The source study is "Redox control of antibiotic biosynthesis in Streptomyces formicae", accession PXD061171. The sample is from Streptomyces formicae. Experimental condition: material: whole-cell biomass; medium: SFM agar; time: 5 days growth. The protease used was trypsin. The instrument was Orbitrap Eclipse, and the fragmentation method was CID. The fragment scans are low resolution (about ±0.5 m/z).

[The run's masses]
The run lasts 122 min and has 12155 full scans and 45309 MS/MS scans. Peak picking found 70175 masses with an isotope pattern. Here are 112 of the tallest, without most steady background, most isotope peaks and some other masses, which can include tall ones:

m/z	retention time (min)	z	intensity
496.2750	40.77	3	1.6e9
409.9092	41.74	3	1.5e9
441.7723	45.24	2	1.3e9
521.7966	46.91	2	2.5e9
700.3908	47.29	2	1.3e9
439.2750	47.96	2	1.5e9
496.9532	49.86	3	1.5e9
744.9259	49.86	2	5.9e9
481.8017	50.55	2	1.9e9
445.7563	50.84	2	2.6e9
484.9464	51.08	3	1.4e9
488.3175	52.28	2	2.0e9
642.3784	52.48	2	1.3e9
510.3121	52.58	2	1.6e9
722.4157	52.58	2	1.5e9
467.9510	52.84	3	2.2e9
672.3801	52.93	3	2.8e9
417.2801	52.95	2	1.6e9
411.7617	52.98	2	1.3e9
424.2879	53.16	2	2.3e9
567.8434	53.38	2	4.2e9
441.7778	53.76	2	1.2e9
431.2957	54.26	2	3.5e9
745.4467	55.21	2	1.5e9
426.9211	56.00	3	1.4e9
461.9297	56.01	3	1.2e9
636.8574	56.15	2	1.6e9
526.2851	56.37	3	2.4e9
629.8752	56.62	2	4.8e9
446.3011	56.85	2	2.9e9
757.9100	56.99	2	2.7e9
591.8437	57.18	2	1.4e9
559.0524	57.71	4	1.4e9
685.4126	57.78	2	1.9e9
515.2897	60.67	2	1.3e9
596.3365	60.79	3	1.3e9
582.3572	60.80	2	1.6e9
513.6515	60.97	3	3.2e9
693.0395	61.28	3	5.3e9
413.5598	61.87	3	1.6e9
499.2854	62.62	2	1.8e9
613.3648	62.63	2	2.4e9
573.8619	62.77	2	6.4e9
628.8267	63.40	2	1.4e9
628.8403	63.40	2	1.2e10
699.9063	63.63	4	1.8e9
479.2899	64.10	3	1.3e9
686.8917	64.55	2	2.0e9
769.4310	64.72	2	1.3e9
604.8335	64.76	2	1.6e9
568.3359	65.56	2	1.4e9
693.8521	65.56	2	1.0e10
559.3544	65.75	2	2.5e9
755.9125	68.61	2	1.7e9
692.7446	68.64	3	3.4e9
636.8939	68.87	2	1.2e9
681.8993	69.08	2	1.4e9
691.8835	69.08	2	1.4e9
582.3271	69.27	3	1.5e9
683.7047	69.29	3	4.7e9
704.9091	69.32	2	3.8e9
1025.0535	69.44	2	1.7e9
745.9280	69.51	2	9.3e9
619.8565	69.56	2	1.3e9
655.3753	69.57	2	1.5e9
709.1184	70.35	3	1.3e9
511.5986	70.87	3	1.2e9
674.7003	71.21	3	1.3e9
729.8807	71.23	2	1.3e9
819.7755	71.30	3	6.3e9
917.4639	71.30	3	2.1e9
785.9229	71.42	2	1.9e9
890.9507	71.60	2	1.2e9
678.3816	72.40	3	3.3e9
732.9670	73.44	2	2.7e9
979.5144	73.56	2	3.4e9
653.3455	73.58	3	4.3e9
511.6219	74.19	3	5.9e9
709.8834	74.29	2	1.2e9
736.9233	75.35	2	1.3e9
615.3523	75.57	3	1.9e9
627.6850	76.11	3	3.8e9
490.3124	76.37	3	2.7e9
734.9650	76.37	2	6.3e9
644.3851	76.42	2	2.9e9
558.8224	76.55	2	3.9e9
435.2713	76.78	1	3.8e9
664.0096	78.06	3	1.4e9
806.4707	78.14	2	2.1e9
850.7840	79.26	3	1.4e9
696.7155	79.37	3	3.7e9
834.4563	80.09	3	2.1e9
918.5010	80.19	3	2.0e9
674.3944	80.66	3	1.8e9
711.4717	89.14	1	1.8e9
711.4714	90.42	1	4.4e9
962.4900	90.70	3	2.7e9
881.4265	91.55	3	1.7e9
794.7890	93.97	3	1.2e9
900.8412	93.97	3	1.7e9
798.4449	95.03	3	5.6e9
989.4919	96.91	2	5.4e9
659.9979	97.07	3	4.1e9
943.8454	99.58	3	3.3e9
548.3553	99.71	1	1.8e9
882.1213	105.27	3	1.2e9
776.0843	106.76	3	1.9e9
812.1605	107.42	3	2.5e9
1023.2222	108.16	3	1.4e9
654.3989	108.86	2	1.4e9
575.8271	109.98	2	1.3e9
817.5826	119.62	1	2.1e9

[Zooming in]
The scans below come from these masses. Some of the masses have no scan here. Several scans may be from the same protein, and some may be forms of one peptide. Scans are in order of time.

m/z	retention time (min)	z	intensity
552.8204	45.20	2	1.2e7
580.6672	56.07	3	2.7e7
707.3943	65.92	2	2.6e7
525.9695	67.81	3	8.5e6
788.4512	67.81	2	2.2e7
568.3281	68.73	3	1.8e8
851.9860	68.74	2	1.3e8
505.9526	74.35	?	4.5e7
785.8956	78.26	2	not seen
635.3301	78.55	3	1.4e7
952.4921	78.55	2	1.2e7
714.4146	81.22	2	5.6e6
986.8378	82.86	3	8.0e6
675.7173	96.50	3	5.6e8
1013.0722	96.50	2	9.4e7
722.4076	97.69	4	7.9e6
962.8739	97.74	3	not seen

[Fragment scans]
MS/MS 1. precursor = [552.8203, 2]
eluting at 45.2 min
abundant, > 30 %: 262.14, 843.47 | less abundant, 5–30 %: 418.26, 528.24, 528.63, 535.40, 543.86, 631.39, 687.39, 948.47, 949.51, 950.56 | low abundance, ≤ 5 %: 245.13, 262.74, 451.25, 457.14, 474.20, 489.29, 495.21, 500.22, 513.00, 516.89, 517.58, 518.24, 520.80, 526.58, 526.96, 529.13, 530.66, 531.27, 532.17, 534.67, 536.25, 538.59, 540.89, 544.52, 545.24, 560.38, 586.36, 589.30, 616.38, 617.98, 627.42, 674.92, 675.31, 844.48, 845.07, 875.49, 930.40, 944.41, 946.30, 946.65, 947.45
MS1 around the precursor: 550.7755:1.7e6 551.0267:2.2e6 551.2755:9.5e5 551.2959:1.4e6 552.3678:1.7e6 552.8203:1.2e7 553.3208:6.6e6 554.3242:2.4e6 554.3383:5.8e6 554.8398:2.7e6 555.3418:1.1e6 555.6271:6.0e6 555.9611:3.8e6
Peptide: (tmtpro)-LAAAPDSR (0.99)
From: Mycothiol-dependent maleylpyruvate isomerase metal-binding domain-containing protein (KY5_3890c, A0A291QBG1)
Matched peaks:
- 262.14: y2 +SR
- 687.39: y7
- 418.26: b1 +(tmtpro)-L
- 489.29: b2 +A
- 560.38: b3 +A
- 631.39: b4 +A
- 843.47: b6 +PD
- 245.13: y2-NH3
- 528.24: y5-NH3
- 543.86: p-H2O++
- 844.48: b6 isotope

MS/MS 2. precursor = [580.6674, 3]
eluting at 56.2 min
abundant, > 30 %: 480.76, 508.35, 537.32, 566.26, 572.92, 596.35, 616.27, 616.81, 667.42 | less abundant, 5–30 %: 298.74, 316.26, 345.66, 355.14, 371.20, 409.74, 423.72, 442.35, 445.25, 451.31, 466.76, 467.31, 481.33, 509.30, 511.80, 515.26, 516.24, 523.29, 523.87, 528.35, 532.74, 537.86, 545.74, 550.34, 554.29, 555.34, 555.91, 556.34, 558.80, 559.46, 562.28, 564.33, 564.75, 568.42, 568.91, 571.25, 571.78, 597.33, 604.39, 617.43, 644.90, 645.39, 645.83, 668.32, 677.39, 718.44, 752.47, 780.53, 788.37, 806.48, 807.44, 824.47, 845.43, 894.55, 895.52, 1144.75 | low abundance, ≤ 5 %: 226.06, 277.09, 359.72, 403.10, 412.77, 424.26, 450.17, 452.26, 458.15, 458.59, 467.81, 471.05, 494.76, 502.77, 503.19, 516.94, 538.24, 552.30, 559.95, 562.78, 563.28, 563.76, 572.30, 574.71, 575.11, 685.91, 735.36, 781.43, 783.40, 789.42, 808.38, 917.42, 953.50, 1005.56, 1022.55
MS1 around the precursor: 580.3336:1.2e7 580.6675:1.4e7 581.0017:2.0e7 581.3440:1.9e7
Peptide: (tmtpro)-HIYQNLAPQPVR (0.99)
From: Betaine aldehyde dehydrogenase (KY5_4920, A0A291QEF3)
Matched peaks:
- 371.20: y3 +PVR
- 596.35: y5 +PQ
- 298.74: y5++
- 667.42: y6 +A
- 780.53: y7 +L
- 894.55: y8 +N
- 1022.55: y9 +Q
- 511.80: y9++
- 442.35: b1 +(tmtpro)-H
- 555.34: b2 +I
- 718.44: b3 +Y
- 423.72: b4++ +Q
- 480.76: b5++ +N
- 537.32: b6++ +L
- 1144.75: b7 +A
- 572.92: b7++
- 597.33: y5 isotope
- 668.32: y6 isotope
- 781.43: y7 isotope
- 895.52: y8 isotope

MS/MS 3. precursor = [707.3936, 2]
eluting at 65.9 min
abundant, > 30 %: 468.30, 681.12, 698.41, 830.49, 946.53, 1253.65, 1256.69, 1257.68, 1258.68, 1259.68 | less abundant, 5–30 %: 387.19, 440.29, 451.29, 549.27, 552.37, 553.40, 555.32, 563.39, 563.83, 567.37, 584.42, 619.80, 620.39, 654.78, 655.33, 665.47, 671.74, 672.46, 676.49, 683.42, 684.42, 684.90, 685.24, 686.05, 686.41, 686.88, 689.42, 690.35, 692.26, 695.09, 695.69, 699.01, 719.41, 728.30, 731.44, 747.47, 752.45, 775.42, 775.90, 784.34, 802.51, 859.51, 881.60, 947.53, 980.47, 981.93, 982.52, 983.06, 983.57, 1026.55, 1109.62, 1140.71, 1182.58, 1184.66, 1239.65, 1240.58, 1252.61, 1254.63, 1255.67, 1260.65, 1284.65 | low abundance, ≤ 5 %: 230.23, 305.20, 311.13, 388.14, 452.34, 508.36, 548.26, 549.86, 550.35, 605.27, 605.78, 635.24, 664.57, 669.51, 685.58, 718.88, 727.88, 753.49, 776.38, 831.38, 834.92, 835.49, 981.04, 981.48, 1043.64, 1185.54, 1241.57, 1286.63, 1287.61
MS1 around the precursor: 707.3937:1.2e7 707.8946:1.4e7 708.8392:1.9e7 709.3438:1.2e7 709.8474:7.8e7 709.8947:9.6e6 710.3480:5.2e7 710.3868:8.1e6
Peptide: (tmtpro)-YSQFPVNVR (0.99)
From: Transcription-repair-coupling factor (mfd, A0A291QA05)
Matched peaks:
- 584.42: y5
- 731.44: y6 +F
- 859.51: y7 +Q
- 946.53: y8 +S
- 468.30: b1 +(tmtpro)-Y
- 555.32: b2 +S
- 683.42: b3 +Q
- 830.49: b4 +F
- 1026.55: b6 +PV
- 1140.71: b7 +N
- 1239.65: b8 +V
- 567.37: y5-NH3
- 665.47: b3-H2O
- 440.29: a1
- 655.33: a3
- 802.51: a4
- 698.41: p-H2O++
- 831.38: b4 isotope
- 947.53: y8 isotope
- 1240.58: b8 isotope

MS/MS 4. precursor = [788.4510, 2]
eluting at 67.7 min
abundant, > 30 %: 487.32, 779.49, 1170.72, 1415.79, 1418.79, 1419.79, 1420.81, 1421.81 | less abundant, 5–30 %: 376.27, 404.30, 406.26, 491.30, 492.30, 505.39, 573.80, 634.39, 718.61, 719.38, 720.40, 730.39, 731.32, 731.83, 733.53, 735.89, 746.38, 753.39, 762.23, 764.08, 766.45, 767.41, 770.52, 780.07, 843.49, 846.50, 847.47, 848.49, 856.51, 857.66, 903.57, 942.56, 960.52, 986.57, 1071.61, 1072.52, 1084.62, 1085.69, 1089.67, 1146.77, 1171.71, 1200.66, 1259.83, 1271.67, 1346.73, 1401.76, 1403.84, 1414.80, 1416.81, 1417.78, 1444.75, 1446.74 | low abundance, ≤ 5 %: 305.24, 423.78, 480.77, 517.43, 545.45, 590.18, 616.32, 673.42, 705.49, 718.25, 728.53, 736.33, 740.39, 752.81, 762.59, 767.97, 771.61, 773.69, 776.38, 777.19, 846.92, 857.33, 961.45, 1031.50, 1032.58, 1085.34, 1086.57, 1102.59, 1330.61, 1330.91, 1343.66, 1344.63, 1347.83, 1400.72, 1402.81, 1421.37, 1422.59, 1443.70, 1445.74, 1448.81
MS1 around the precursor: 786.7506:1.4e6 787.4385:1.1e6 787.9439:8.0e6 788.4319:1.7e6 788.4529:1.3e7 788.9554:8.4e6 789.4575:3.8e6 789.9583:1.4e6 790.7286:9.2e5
Peptide: (tmtpro)-TVEVLGGEGIAAR (0.99)
From: Transcription-repair-coupling factor (mfd, A0A291QA05)
Matched peaks:
- 487.32: y5
- 673.42: y7 +GE
- 730.39: y8 +G
- 843.49: y9 +L
- 942.56: y10 +V
- 1071.61: y11 +E
- 1170.72: y12 +V
- 406.26: b1 +(tmtpro)-T
- 505.39: b2 +V
- 634.39: b3 +E
- 733.53: b4 +V
- 846.50: b5 +L
- 903.57: b6 +G
- 960.52: b7 +G
- 1089.67: b8 +E
- 1146.77: b9 +G
- 1259.83: b10 +I
- 1330.91: b11 +A
- 1401.76: b12 +A
- 705.49: a4
- 779.49: p-H2O++
- 731.32: y8 isotope
- 961.45: b7 isotope
- 1072.52: y11 isotope
- 1171.71: y12 isotope
- 1402.81: b12 isotope

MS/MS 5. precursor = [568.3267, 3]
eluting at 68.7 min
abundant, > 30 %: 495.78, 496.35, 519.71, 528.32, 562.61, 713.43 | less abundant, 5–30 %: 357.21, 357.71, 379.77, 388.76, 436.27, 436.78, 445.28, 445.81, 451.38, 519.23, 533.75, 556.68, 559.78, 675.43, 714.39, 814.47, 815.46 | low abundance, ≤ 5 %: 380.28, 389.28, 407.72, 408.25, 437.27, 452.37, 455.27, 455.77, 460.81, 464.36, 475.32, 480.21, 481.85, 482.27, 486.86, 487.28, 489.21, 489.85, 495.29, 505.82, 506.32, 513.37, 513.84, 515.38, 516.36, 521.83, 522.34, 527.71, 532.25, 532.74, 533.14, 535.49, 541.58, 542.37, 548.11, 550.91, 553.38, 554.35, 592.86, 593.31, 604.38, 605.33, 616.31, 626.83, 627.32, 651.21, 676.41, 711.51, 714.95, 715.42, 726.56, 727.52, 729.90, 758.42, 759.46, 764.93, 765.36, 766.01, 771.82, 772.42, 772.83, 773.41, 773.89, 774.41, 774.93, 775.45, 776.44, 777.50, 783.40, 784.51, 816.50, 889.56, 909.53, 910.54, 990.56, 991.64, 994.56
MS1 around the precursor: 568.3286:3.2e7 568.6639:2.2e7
Peptide: (tmtpro)-EAVATLTPEQLAR (0.99)
From: Mycothiol-dependent maleylpyruvate isomerase metal-binding domain-containing protein (KY5_3890c, A0A291QBG1)
Matched peaks:
- 713.43: y6
- 357.21: y6++
- 814.47: y7 +T
- 604.38: b3 +(tmtpro)-EAV
- 675.43: b4 +A
- 776.44: b5 +T
- 889.56: b6 +L
- 445.28: b6++
- 990.56: b7 +T
- 495.78: b7++
- 436.27: b6-H2O++
- 562.61: p-H2O+++
- 676.41: b4 isotope
- 777.50: b5 isotope
- 815.46: y7 isotope
- 991.64: b7 isotope

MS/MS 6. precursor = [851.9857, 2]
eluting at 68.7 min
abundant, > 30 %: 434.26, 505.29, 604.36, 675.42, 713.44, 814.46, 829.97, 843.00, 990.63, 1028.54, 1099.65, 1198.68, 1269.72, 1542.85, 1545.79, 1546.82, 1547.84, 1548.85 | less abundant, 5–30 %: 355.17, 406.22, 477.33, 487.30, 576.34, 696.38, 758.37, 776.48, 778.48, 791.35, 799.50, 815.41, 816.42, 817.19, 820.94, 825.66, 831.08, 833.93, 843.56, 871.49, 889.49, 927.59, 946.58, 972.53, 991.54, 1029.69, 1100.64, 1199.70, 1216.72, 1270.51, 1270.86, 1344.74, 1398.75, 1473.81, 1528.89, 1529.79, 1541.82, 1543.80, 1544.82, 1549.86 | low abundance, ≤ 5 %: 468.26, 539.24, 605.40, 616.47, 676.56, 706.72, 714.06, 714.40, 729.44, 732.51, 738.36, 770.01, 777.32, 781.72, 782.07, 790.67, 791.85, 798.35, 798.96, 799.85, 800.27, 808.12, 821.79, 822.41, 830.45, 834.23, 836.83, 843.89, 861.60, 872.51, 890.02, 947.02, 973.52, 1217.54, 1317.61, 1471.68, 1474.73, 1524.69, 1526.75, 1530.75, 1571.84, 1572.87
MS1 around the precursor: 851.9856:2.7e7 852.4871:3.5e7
The same neutral mass as scan 5, at another charge and at about the same time. Shared peaks include scan 5's b3, b4, b5, b6, b7, y6 and y7.
Peptide: (tmtpro)-EAVATLTPEQLAR (0.99)
From: Mycothiol-dependent maleylpyruvate isomerase metal-binding domain-containing protein (KY5_3890c, A0A291QBG1)
Matched peaks:
- 616.47: y5
- 713.44: y6 +P
- 814.46: y7 +T
- 927.59: y8 +L
- 1028.54: y9 +T
- 1099.65: y10 +A
- 1198.68: y11 +V
- 1269.72: y12 +A
- 434.26: b1 +(tmtpro)-E
- 505.29: b2 +A
- 604.36: b3 +V
- 675.42: b4 +A
- 776.48: b5 +T
- 889.49: b6 +L
- 990.63: b7 +T
- 1216.72: b9 +PE
- 1344.74: b10 +Q
- 1528.89: b12 +LA
- 696.38: y6-NH3
- 758.37: b5-H2O
- 871.49: b6-H2O
- 972.53: b7-H2O
- 406.22: a1
- 477.33: a2
- 576.34: a3
- 487.30: y4 or b2-H2O
- 843.00: p-H2O++
- 605.40: b3 isotope
- 676.56: b4 isotope
- 777.32: b5 isotope
- 815.41: y7 isotope
- 872.51: b6-H2O isotope
- 973.52: b7-H2O isotope
- 991.54: b7 isotope
- 1029.69: y9 isotope
- 1100.64: y10 isotope
- 1199.70: y11 isotope
- 1217.54: b9 isotope
- 1529.79: b12 isotope

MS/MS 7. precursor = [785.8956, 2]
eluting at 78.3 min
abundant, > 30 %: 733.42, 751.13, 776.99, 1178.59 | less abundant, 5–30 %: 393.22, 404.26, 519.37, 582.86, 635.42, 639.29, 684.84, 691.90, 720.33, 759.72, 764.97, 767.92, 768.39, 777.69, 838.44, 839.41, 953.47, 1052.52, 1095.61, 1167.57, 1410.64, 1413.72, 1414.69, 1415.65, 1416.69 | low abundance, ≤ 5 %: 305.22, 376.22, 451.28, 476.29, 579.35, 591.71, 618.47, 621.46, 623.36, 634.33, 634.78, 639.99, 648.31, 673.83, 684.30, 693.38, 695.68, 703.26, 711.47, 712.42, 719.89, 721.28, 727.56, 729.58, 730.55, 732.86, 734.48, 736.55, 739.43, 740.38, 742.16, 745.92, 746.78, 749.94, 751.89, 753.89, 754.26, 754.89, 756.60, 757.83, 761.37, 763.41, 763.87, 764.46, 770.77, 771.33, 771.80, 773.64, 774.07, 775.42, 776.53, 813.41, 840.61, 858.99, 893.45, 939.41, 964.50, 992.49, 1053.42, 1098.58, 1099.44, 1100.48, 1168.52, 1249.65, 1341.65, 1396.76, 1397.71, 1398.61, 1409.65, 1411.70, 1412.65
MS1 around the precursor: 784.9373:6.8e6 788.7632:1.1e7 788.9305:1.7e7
Peptide: (tmtpro)-VDVDC(cam)VADAFR (0.99)
From: Betaine aldehyde dehydrogenase (KY5_4920, A0A291QEF3)
Matched peaks:
- 393.22: y3 +AFR
- 579.35: y5 +AD
- 838.44: y7 +C(cam)V
- 953.47: y8 +D
- 1052.52: y9 +V
- 1167.57: y10 +D
- 404.26: b1 +(tmtpro)-V
- 519.37: b2 +D
- 618.47: b3 +V
- 733.42: b4 +D
- 893.45: b5 +C(cam)
- 992.49: b6 +V
- 1178.59: b8 +AD
- 1249.65: b9 +A
- 1396.76: b10 +F
- 305.22: y2-NH3
- 776.99: p-H2O++
- 734.48: b4 isotope
- 839.41: y7 isotope
- 1053.42: y9 isotope
- 1168.52: y10 isotope
- 1397.71: b10 isotope

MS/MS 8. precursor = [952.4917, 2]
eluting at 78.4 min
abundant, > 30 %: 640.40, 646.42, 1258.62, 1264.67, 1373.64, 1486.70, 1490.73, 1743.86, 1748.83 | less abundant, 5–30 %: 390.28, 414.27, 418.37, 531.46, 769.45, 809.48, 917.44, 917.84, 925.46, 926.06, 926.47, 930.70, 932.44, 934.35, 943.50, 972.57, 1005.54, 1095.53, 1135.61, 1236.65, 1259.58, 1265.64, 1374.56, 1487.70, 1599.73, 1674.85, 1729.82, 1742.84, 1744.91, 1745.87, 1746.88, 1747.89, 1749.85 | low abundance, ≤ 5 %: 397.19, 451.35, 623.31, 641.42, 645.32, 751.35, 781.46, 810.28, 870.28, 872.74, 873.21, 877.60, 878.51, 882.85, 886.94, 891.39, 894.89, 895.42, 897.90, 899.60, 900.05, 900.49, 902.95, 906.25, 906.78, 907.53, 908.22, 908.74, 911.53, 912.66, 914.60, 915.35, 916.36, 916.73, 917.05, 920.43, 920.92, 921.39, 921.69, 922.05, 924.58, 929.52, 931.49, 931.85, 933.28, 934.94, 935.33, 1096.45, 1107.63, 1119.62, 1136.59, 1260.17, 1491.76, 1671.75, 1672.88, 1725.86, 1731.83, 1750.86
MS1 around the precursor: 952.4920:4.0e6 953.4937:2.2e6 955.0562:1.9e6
Peptide: (tmtpro)-LIDYYYEPEPAAR (0.99)
From: Putrescine ABC transporter putrescine-binding protein PotF (KY5_5823, A0A291QGL0)
Matched peaks:
- 414.27: y4
- 640.40: y6 +PE
- 769.45: y7 +E
- 932.44: y8 +Y
- 1095.53: y9 +Y
- 1258.62: y10 +Y
- 1373.64: y11 +D
- 1486.70: y12 +I
- 418.37: b1 +(tmtpro)-L
- 531.46: b2 +I
- 646.42: b3 +D
- 809.48: b4 +Y
- 972.57: b5 +Y
- 1135.61: b6 +Y
- 1264.67: b7 +E
- 1490.73: b9 +PE
- 1729.82: b12 +PAA
- 397.19: y4-NH3
- 623.31: y6-NH3
- 751.35: y7-H2O
- 390.28: a1
- 781.46: a4
- 1107.63: a6
- 1236.65: a7
- 943.50: p-H2O++
- 641.42: y6 isotope
- 810.28: b4 isotope
- 933.28: y8 isotope
- 1096.45: y9 isotope
- 1136.59: b6 isotope
- 1259.58: y10 isotope
- 1265.64: b7 isotope
- 1374.56: y11 isotope
- 1487.70: y12 isotope
- 1491.76: b9 isotope

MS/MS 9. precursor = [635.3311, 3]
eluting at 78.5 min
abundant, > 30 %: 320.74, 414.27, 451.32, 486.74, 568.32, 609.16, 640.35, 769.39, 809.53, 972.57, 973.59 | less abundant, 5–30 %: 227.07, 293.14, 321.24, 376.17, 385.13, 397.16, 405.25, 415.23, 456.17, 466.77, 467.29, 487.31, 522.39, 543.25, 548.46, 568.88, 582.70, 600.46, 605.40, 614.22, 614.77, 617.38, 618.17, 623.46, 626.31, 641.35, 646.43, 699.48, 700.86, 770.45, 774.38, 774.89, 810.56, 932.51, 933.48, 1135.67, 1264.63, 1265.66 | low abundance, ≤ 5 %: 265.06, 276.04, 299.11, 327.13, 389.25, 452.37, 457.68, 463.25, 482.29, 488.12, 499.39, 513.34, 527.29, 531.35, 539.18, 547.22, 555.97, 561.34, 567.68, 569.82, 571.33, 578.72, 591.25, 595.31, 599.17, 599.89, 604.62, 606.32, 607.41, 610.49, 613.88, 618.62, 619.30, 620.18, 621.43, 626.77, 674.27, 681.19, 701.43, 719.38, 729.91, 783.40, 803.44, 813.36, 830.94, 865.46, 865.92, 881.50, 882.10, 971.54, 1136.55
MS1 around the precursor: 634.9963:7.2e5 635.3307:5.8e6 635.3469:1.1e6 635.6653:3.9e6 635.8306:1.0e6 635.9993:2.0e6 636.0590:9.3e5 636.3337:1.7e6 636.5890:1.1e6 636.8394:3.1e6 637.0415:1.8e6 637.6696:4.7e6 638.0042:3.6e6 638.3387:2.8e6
The same neutral mass as scan 8, at another charge and at about the same time. Shared peaks include that scan's b4, b5, b6, b7, y4, y6, y7 and y8.
Peptide: (tmtpro)-LIDYYYEPEPAAR (0.99)
From: Putrescine ABC transporter putrescine-binding protein PotF (KY5_5823, A0A291QGL0)
Matched peaks:
- 414.27: y4
- 543.25: y5 +E
- 640.35: y6 +P
- 320.74: y6++
- 769.39: y7 +E
- 932.51: y8 +Y
- 466.77: y8++
- 548.46: y9++ +Y
- 531.35: b2 +(tmtpro)-LI
- 646.43: b3 +D
- 809.53: b4 +Y
- 972.57: b5 +Y
- 1135.67: b6 +Y
- 568.32: b6++
- 1264.63: b7 +E
- 865.46: b12++
- 415.23: y4 isotope
- 641.35: y6 isotope
- 770.45: y7 isotope
- 810.56: b4 isotope
- 933.48: y8 isotope
- 973.59: b5 isotope
- 1136.55: b6 isotope
- 1265.66: b7 isotope

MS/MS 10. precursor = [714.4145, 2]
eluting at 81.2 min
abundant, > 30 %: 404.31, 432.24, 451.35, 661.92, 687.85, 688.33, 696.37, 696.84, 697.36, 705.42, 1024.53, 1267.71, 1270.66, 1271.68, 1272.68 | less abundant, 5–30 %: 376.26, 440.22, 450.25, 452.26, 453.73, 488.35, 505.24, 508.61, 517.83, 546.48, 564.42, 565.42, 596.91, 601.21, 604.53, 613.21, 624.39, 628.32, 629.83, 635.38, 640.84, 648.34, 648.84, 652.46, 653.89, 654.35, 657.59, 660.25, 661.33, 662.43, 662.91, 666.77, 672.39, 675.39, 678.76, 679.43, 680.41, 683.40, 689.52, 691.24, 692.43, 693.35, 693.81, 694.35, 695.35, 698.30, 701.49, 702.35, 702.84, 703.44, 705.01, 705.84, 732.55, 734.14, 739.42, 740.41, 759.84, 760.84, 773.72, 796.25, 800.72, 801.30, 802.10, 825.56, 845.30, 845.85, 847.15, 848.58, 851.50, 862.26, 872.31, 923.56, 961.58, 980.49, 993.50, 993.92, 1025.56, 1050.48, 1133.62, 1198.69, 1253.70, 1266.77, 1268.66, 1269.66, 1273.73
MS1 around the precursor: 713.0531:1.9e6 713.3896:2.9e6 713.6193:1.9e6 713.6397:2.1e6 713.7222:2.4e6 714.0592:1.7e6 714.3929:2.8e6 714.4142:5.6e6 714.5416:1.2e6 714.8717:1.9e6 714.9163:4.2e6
Peptide: (tmtpro)-VTPVFLYER (0.90)
From: Multiple sugar ABC transporter, membrane-spanning permease protein MsmF (KY5_6174, A0A291QHX3)
Matched peaks:
- 923.56: y7
- 1024.53: y8 +T
- 404.31: b1 +(tmtpro)-V
- 505.24: b2 +T
- 701.49: b4 +PV
- 848.58: b5 +F
- 961.58: b6 +L
- 1253.70: b8 +YE
- 450.25: y3-NH3
- 683.40: b4-H2O
- 376.26: a1
- 705.42: p-H2O++
- 1025.56: y8 isotope

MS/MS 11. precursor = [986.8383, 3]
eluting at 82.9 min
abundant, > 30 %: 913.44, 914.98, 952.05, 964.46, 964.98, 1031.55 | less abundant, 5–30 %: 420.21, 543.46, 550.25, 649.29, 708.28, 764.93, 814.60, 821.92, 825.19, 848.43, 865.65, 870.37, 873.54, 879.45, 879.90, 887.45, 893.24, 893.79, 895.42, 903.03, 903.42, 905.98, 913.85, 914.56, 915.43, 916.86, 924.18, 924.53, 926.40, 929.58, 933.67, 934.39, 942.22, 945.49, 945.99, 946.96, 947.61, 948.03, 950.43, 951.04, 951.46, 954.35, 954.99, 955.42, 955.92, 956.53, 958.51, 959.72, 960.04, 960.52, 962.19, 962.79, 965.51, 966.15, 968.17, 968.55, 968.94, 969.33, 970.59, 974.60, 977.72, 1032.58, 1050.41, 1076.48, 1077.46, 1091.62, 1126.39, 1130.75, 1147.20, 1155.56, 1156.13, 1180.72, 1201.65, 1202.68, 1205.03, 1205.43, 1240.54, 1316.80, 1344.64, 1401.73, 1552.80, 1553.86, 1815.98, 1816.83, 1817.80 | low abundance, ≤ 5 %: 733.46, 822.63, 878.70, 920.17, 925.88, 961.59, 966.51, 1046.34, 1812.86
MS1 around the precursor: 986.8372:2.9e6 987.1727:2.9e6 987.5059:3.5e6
Peptide: (tmtpro)-TVELTVHTDDLNDAVPGLDVPYDR (0.99)
From: Mycothiol-dependent maleylpyruvate isomerase metal-binding domain-containing protein (KY5_3890c, A0A291QBG1)
Matched peaks:
- 550.25: y4
- 649.29: y5 +V
- 934.39: y8 +GLD
- 1031.55: y9 +P
- 1130.75: y10 +V
- 1201.65: y11 +A
- 1316.80: y12 +D
- 887.45: y16++
- 848.43: b5
- 947.61: b6 +V
- 764.93: b11++
- 879.45: b13++ +ND
- 914.98: b14++ +A
- 964.46: b15++ +V
- 1155.56: b19++
- 1205.03: b20++ +V
- 955.42: b15-H2O++
- 929.58: b6-H2O or y17-NH3++
- 1032.58: y9 isotope
- 1202.68: y11 isotope

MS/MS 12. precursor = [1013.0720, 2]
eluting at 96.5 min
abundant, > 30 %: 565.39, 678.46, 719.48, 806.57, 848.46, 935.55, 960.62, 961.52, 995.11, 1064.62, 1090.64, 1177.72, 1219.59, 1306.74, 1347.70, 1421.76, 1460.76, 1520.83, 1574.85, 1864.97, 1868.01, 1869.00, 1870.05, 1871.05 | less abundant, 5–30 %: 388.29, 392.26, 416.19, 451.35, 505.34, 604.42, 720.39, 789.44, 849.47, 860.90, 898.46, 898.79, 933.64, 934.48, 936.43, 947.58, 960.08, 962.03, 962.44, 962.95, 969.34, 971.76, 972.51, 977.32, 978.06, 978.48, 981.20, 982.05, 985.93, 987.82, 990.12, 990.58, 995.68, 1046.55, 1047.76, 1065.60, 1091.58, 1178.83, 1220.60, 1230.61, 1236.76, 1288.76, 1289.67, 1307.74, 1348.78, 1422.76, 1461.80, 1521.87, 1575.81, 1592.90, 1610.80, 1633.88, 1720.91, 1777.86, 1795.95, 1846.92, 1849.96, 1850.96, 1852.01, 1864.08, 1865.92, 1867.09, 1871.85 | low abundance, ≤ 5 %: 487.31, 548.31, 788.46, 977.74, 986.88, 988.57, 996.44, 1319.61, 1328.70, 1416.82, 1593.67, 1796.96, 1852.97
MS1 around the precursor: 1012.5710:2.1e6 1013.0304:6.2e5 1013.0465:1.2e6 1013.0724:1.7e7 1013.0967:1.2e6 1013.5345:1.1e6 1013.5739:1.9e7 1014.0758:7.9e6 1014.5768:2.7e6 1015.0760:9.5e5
Peptide: (tmtpro)-SIVDEIEEQLNK(tmtpro) (0.99)
From: Ribosomal silencing factor RsfS (rsfS, A0A291Q8A2)
Matched peaks:
- 451.35: y1 +K(tmtpro)
- 565.39: y2 +N
- 678.46: y3 +L
- 806.57: y4 +Q
- 935.55: y5 +E
- 1064.62: y6 +E
- 1177.72: y7 +I
- 1306.74: y8 +E
- 1421.76: y9 +D
- 1520.83: y10 +V
- 1633.88: y11 +I
- 392.26: b1 +(tmtpro)-S
- 505.34: b2 +I
- 604.42: b3 +V
- 719.48: b4 +D
- 848.46: b5 +E
- 961.52: b6 +I
- 1090.64: b7 +E
- 1219.59: b8 +E
- 1347.70: b9 +Q
- 1460.76: b10 +L
- 1574.85: b11 +N
- 548.31: y2-NH3
- 788.46: y4-H2O
- 789.44: y4-NH3
- 1046.55: y6-H2O
- 1288.76: y8-H2O
- 487.31: b2-H2O
- 720.39: b4 isotope
- 849.47: b5 isotope
- 936.43: y5 isotope
- 1065.60: y6 isotope
- 1091.58: b7 isotope
- 1178.83: y7 isotope
- 1220.60: b8 isotope
- 1307.74: y8 isotope
- 1348.78: b9 isotope
- 1422.76: y9 isotope
- 1461.80: b10 isotope
- 1521.87: y10 isotope
- 1575.81: b11 isotope

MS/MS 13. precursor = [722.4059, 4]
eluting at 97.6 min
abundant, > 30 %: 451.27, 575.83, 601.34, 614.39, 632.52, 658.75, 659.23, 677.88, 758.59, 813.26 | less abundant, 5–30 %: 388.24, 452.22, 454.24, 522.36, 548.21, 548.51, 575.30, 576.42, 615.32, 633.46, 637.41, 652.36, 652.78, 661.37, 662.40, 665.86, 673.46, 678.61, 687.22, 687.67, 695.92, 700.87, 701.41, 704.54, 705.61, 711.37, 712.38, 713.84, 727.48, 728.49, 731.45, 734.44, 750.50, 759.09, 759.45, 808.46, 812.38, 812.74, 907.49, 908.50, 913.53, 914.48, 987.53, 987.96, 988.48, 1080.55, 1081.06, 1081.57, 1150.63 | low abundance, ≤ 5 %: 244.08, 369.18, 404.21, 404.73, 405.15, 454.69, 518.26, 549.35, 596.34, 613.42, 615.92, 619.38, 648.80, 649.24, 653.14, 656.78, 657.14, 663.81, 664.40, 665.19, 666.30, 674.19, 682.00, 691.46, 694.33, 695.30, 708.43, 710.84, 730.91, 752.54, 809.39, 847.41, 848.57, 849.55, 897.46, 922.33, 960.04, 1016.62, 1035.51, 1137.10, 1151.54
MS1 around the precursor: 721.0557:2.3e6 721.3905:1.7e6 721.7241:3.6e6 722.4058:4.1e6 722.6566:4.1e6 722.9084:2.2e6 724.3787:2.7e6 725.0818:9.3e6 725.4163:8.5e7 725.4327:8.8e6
Peptide: (tmtpro)-VQEFVQDLYDK(tmtpro)GEIYK(tmtpro) (0.99)
From: Methionine--tRNA ligase (metG, A0A291QCJ5)
Matched peaks:
- 451.27: y1 +K(tmtpro)
- 614.39: y2 +Y
- 727.48: y3 +I
- 913.53: y5 +GE
- 673.46: y6++ +K(tmtpro)
- 812.74: y8++ +YD
- 404.21: b1 +(tmtpro)-V
- 661.37: b3 +QE
- 808.46: b4 +F
- 907.49: b5 +V
- 454.24: b5++
- 1035.51: b6 +Q
- 1150.63: b7 +D
- 575.83: b7++
- 632.52: b8++ +L
- 713.84: b9++ +Y
- 987.96: b11++ +DK(tmtpro)
- 1081.06: b13++ +GE
- 1137.10: b14++ +I
- 596.34: y2-H2O
- 452.22: y1 isotope
- 615.32: y2 isotope
- 728.49: y3 isotope
- 809.39: b4 isotope
- 908.50: b5 isotope
- 914.48: y5 isotope
- 1151.54: b7 isotope

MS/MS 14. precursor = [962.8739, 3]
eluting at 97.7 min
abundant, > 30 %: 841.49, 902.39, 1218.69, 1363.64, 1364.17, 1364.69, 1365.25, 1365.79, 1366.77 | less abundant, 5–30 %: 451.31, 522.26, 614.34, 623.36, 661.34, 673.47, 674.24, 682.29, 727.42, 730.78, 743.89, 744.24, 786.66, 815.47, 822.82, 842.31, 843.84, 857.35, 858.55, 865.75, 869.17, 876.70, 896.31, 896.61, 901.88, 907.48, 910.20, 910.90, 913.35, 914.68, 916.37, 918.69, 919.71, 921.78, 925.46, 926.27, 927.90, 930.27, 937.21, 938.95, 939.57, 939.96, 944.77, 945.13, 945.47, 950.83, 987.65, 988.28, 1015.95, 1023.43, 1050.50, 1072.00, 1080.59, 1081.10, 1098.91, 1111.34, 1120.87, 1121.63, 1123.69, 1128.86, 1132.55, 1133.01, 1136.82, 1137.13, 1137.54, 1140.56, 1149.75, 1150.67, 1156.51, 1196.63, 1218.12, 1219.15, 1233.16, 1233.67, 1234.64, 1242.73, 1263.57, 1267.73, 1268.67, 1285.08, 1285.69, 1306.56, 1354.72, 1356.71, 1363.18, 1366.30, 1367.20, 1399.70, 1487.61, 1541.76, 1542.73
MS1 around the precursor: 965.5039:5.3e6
Same neutral mass as scan 13, in a different charge state and at about the same time. Recurring here: scan 13's b7, b11++, b13++, b14++, y1, y2, y3 and y5.
Peptide: (tmtpro)-VQEFVQDLYDK(tmtpro)GEIYK(tmtpro) (0.99)
From: Methionine--tRNA ligase (metG, A0A291QCJ5)
Matched peaks:
- 451.31: y1 +K(tmtpro)
- 614.34: y2 +Y
- 727.42: y3 +I
- 913.35: y5 +GE
- 869.17: y9++
- 661.34: b3 +(tmtpro)-VQE
- 907.48: b5 +FV
- 1150.67: b7 +QD
- 1263.57: b8 +L
- 1541.76: b10 +YD
- 987.65: b11++ +K(tmtpro)
- 1015.95: b12++ +G
- 1080.59: b13++ +E
- 1137.13: b14++ +I
- 1218.69: b15++ +Y
- 1132.55: b7-H2O

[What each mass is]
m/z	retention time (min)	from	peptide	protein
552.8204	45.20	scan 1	(tmtpro)-LAAAPDSR	Mycothiol-dependent maleylpyruvate isomerase metal-binding domain-containing protein (A0A291QBG1)
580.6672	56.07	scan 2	(tmtpro)-HIYQNLAPQPVR	Betaine aldehyde dehydrogenase (A0A291QEF3)
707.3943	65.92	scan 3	(tmtpro)-YSQFPVNVR	mfd
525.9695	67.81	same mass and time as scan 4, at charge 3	(tmtpro)-TVEVLGGEGIAAR	mfd
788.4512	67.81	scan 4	(tmtpro)-TVEVLGGEGIAAR	mfd
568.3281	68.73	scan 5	(tmtpro)-EAVATLTPEQLAR	Mycothiol-dependent maleylpyruvate isomerase metal-binding domain-containing protein (A0A291QBG1)
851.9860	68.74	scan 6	(tmtpro)-EAVATLTPEQLAR	Mycothiol-dependent maleylpyruvate isomerase metal-binding domain-containing protein (A0A291QBG1)
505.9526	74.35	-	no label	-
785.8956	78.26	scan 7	(tmtpro)-VDVDC(cam)VADAFR	Betaine aldehyde dehydrogenase (A0A291QEF3)
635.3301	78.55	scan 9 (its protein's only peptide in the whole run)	(tmtpro)-LIDYYYEPEPAAR	Putrescine ABC transporter putrescine-binding protein PotF (A0A291QGL0) (rests on one peptide)
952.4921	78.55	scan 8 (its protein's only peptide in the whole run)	(tmtpro)-LIDYYYEPEPAAR	Putrescine ABC transporter putrescine-binding protein PotF (A0A291QGL0) (rests on one peptide)
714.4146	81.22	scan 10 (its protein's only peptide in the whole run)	(tmtpro)-VTPVFLYER	Multiple sugar ABC transporter, membrane-spanning permease protein MsmF (A0A291QHX3) (rests on one peptide)
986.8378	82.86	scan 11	(tmtpro)-TVELTVHTDDLNDAVPGLDVPYDR	Mycothiol-dependent maleylpyruvate isomerase metal-binding domain-containing protein (A0A291QBG1)
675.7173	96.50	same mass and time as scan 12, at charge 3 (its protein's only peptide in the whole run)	(tmtpro)-SIVDEIEEQLNK(tmtpro)	rsfS (rests on one peptide)
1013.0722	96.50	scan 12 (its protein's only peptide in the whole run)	(tmtpro)-SIVDEIEEQLNK(tmtpro)	rsfS (rests on one peptide)
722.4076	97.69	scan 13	(tmtpro)-VQEFVQDLYDK(tmtpro)GEIYK(tmtpro)	metG
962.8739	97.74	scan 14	(tmtpro)-VQEFVQDLYDK(tmtpro)GEIYK(tmtpro)	metG

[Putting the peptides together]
- Scans 1, 5, 6 and 11: 3 peptides of Mycothiol-dependent maleylpyruvate isomerase metal-binding domain-containing protein (KY5_3890c, A0A291QBG1). These scans cover residues 29-41, 124-131 and 150-173 of its 266 residues.
- Scans 2 and 7: 2 peptides of Betaine aldehyde dehydrogenase (KY5_4920, A0A291QEF3). These scans cover residues 112-122 and 494-505 of its 509 residues.
- Scans 3 and 4: 2 peptides of Transcription-repair-coupling factor (mfd, A0A291QA05). These scans cover residues 422-434 and 699-707 of its 1176 residues.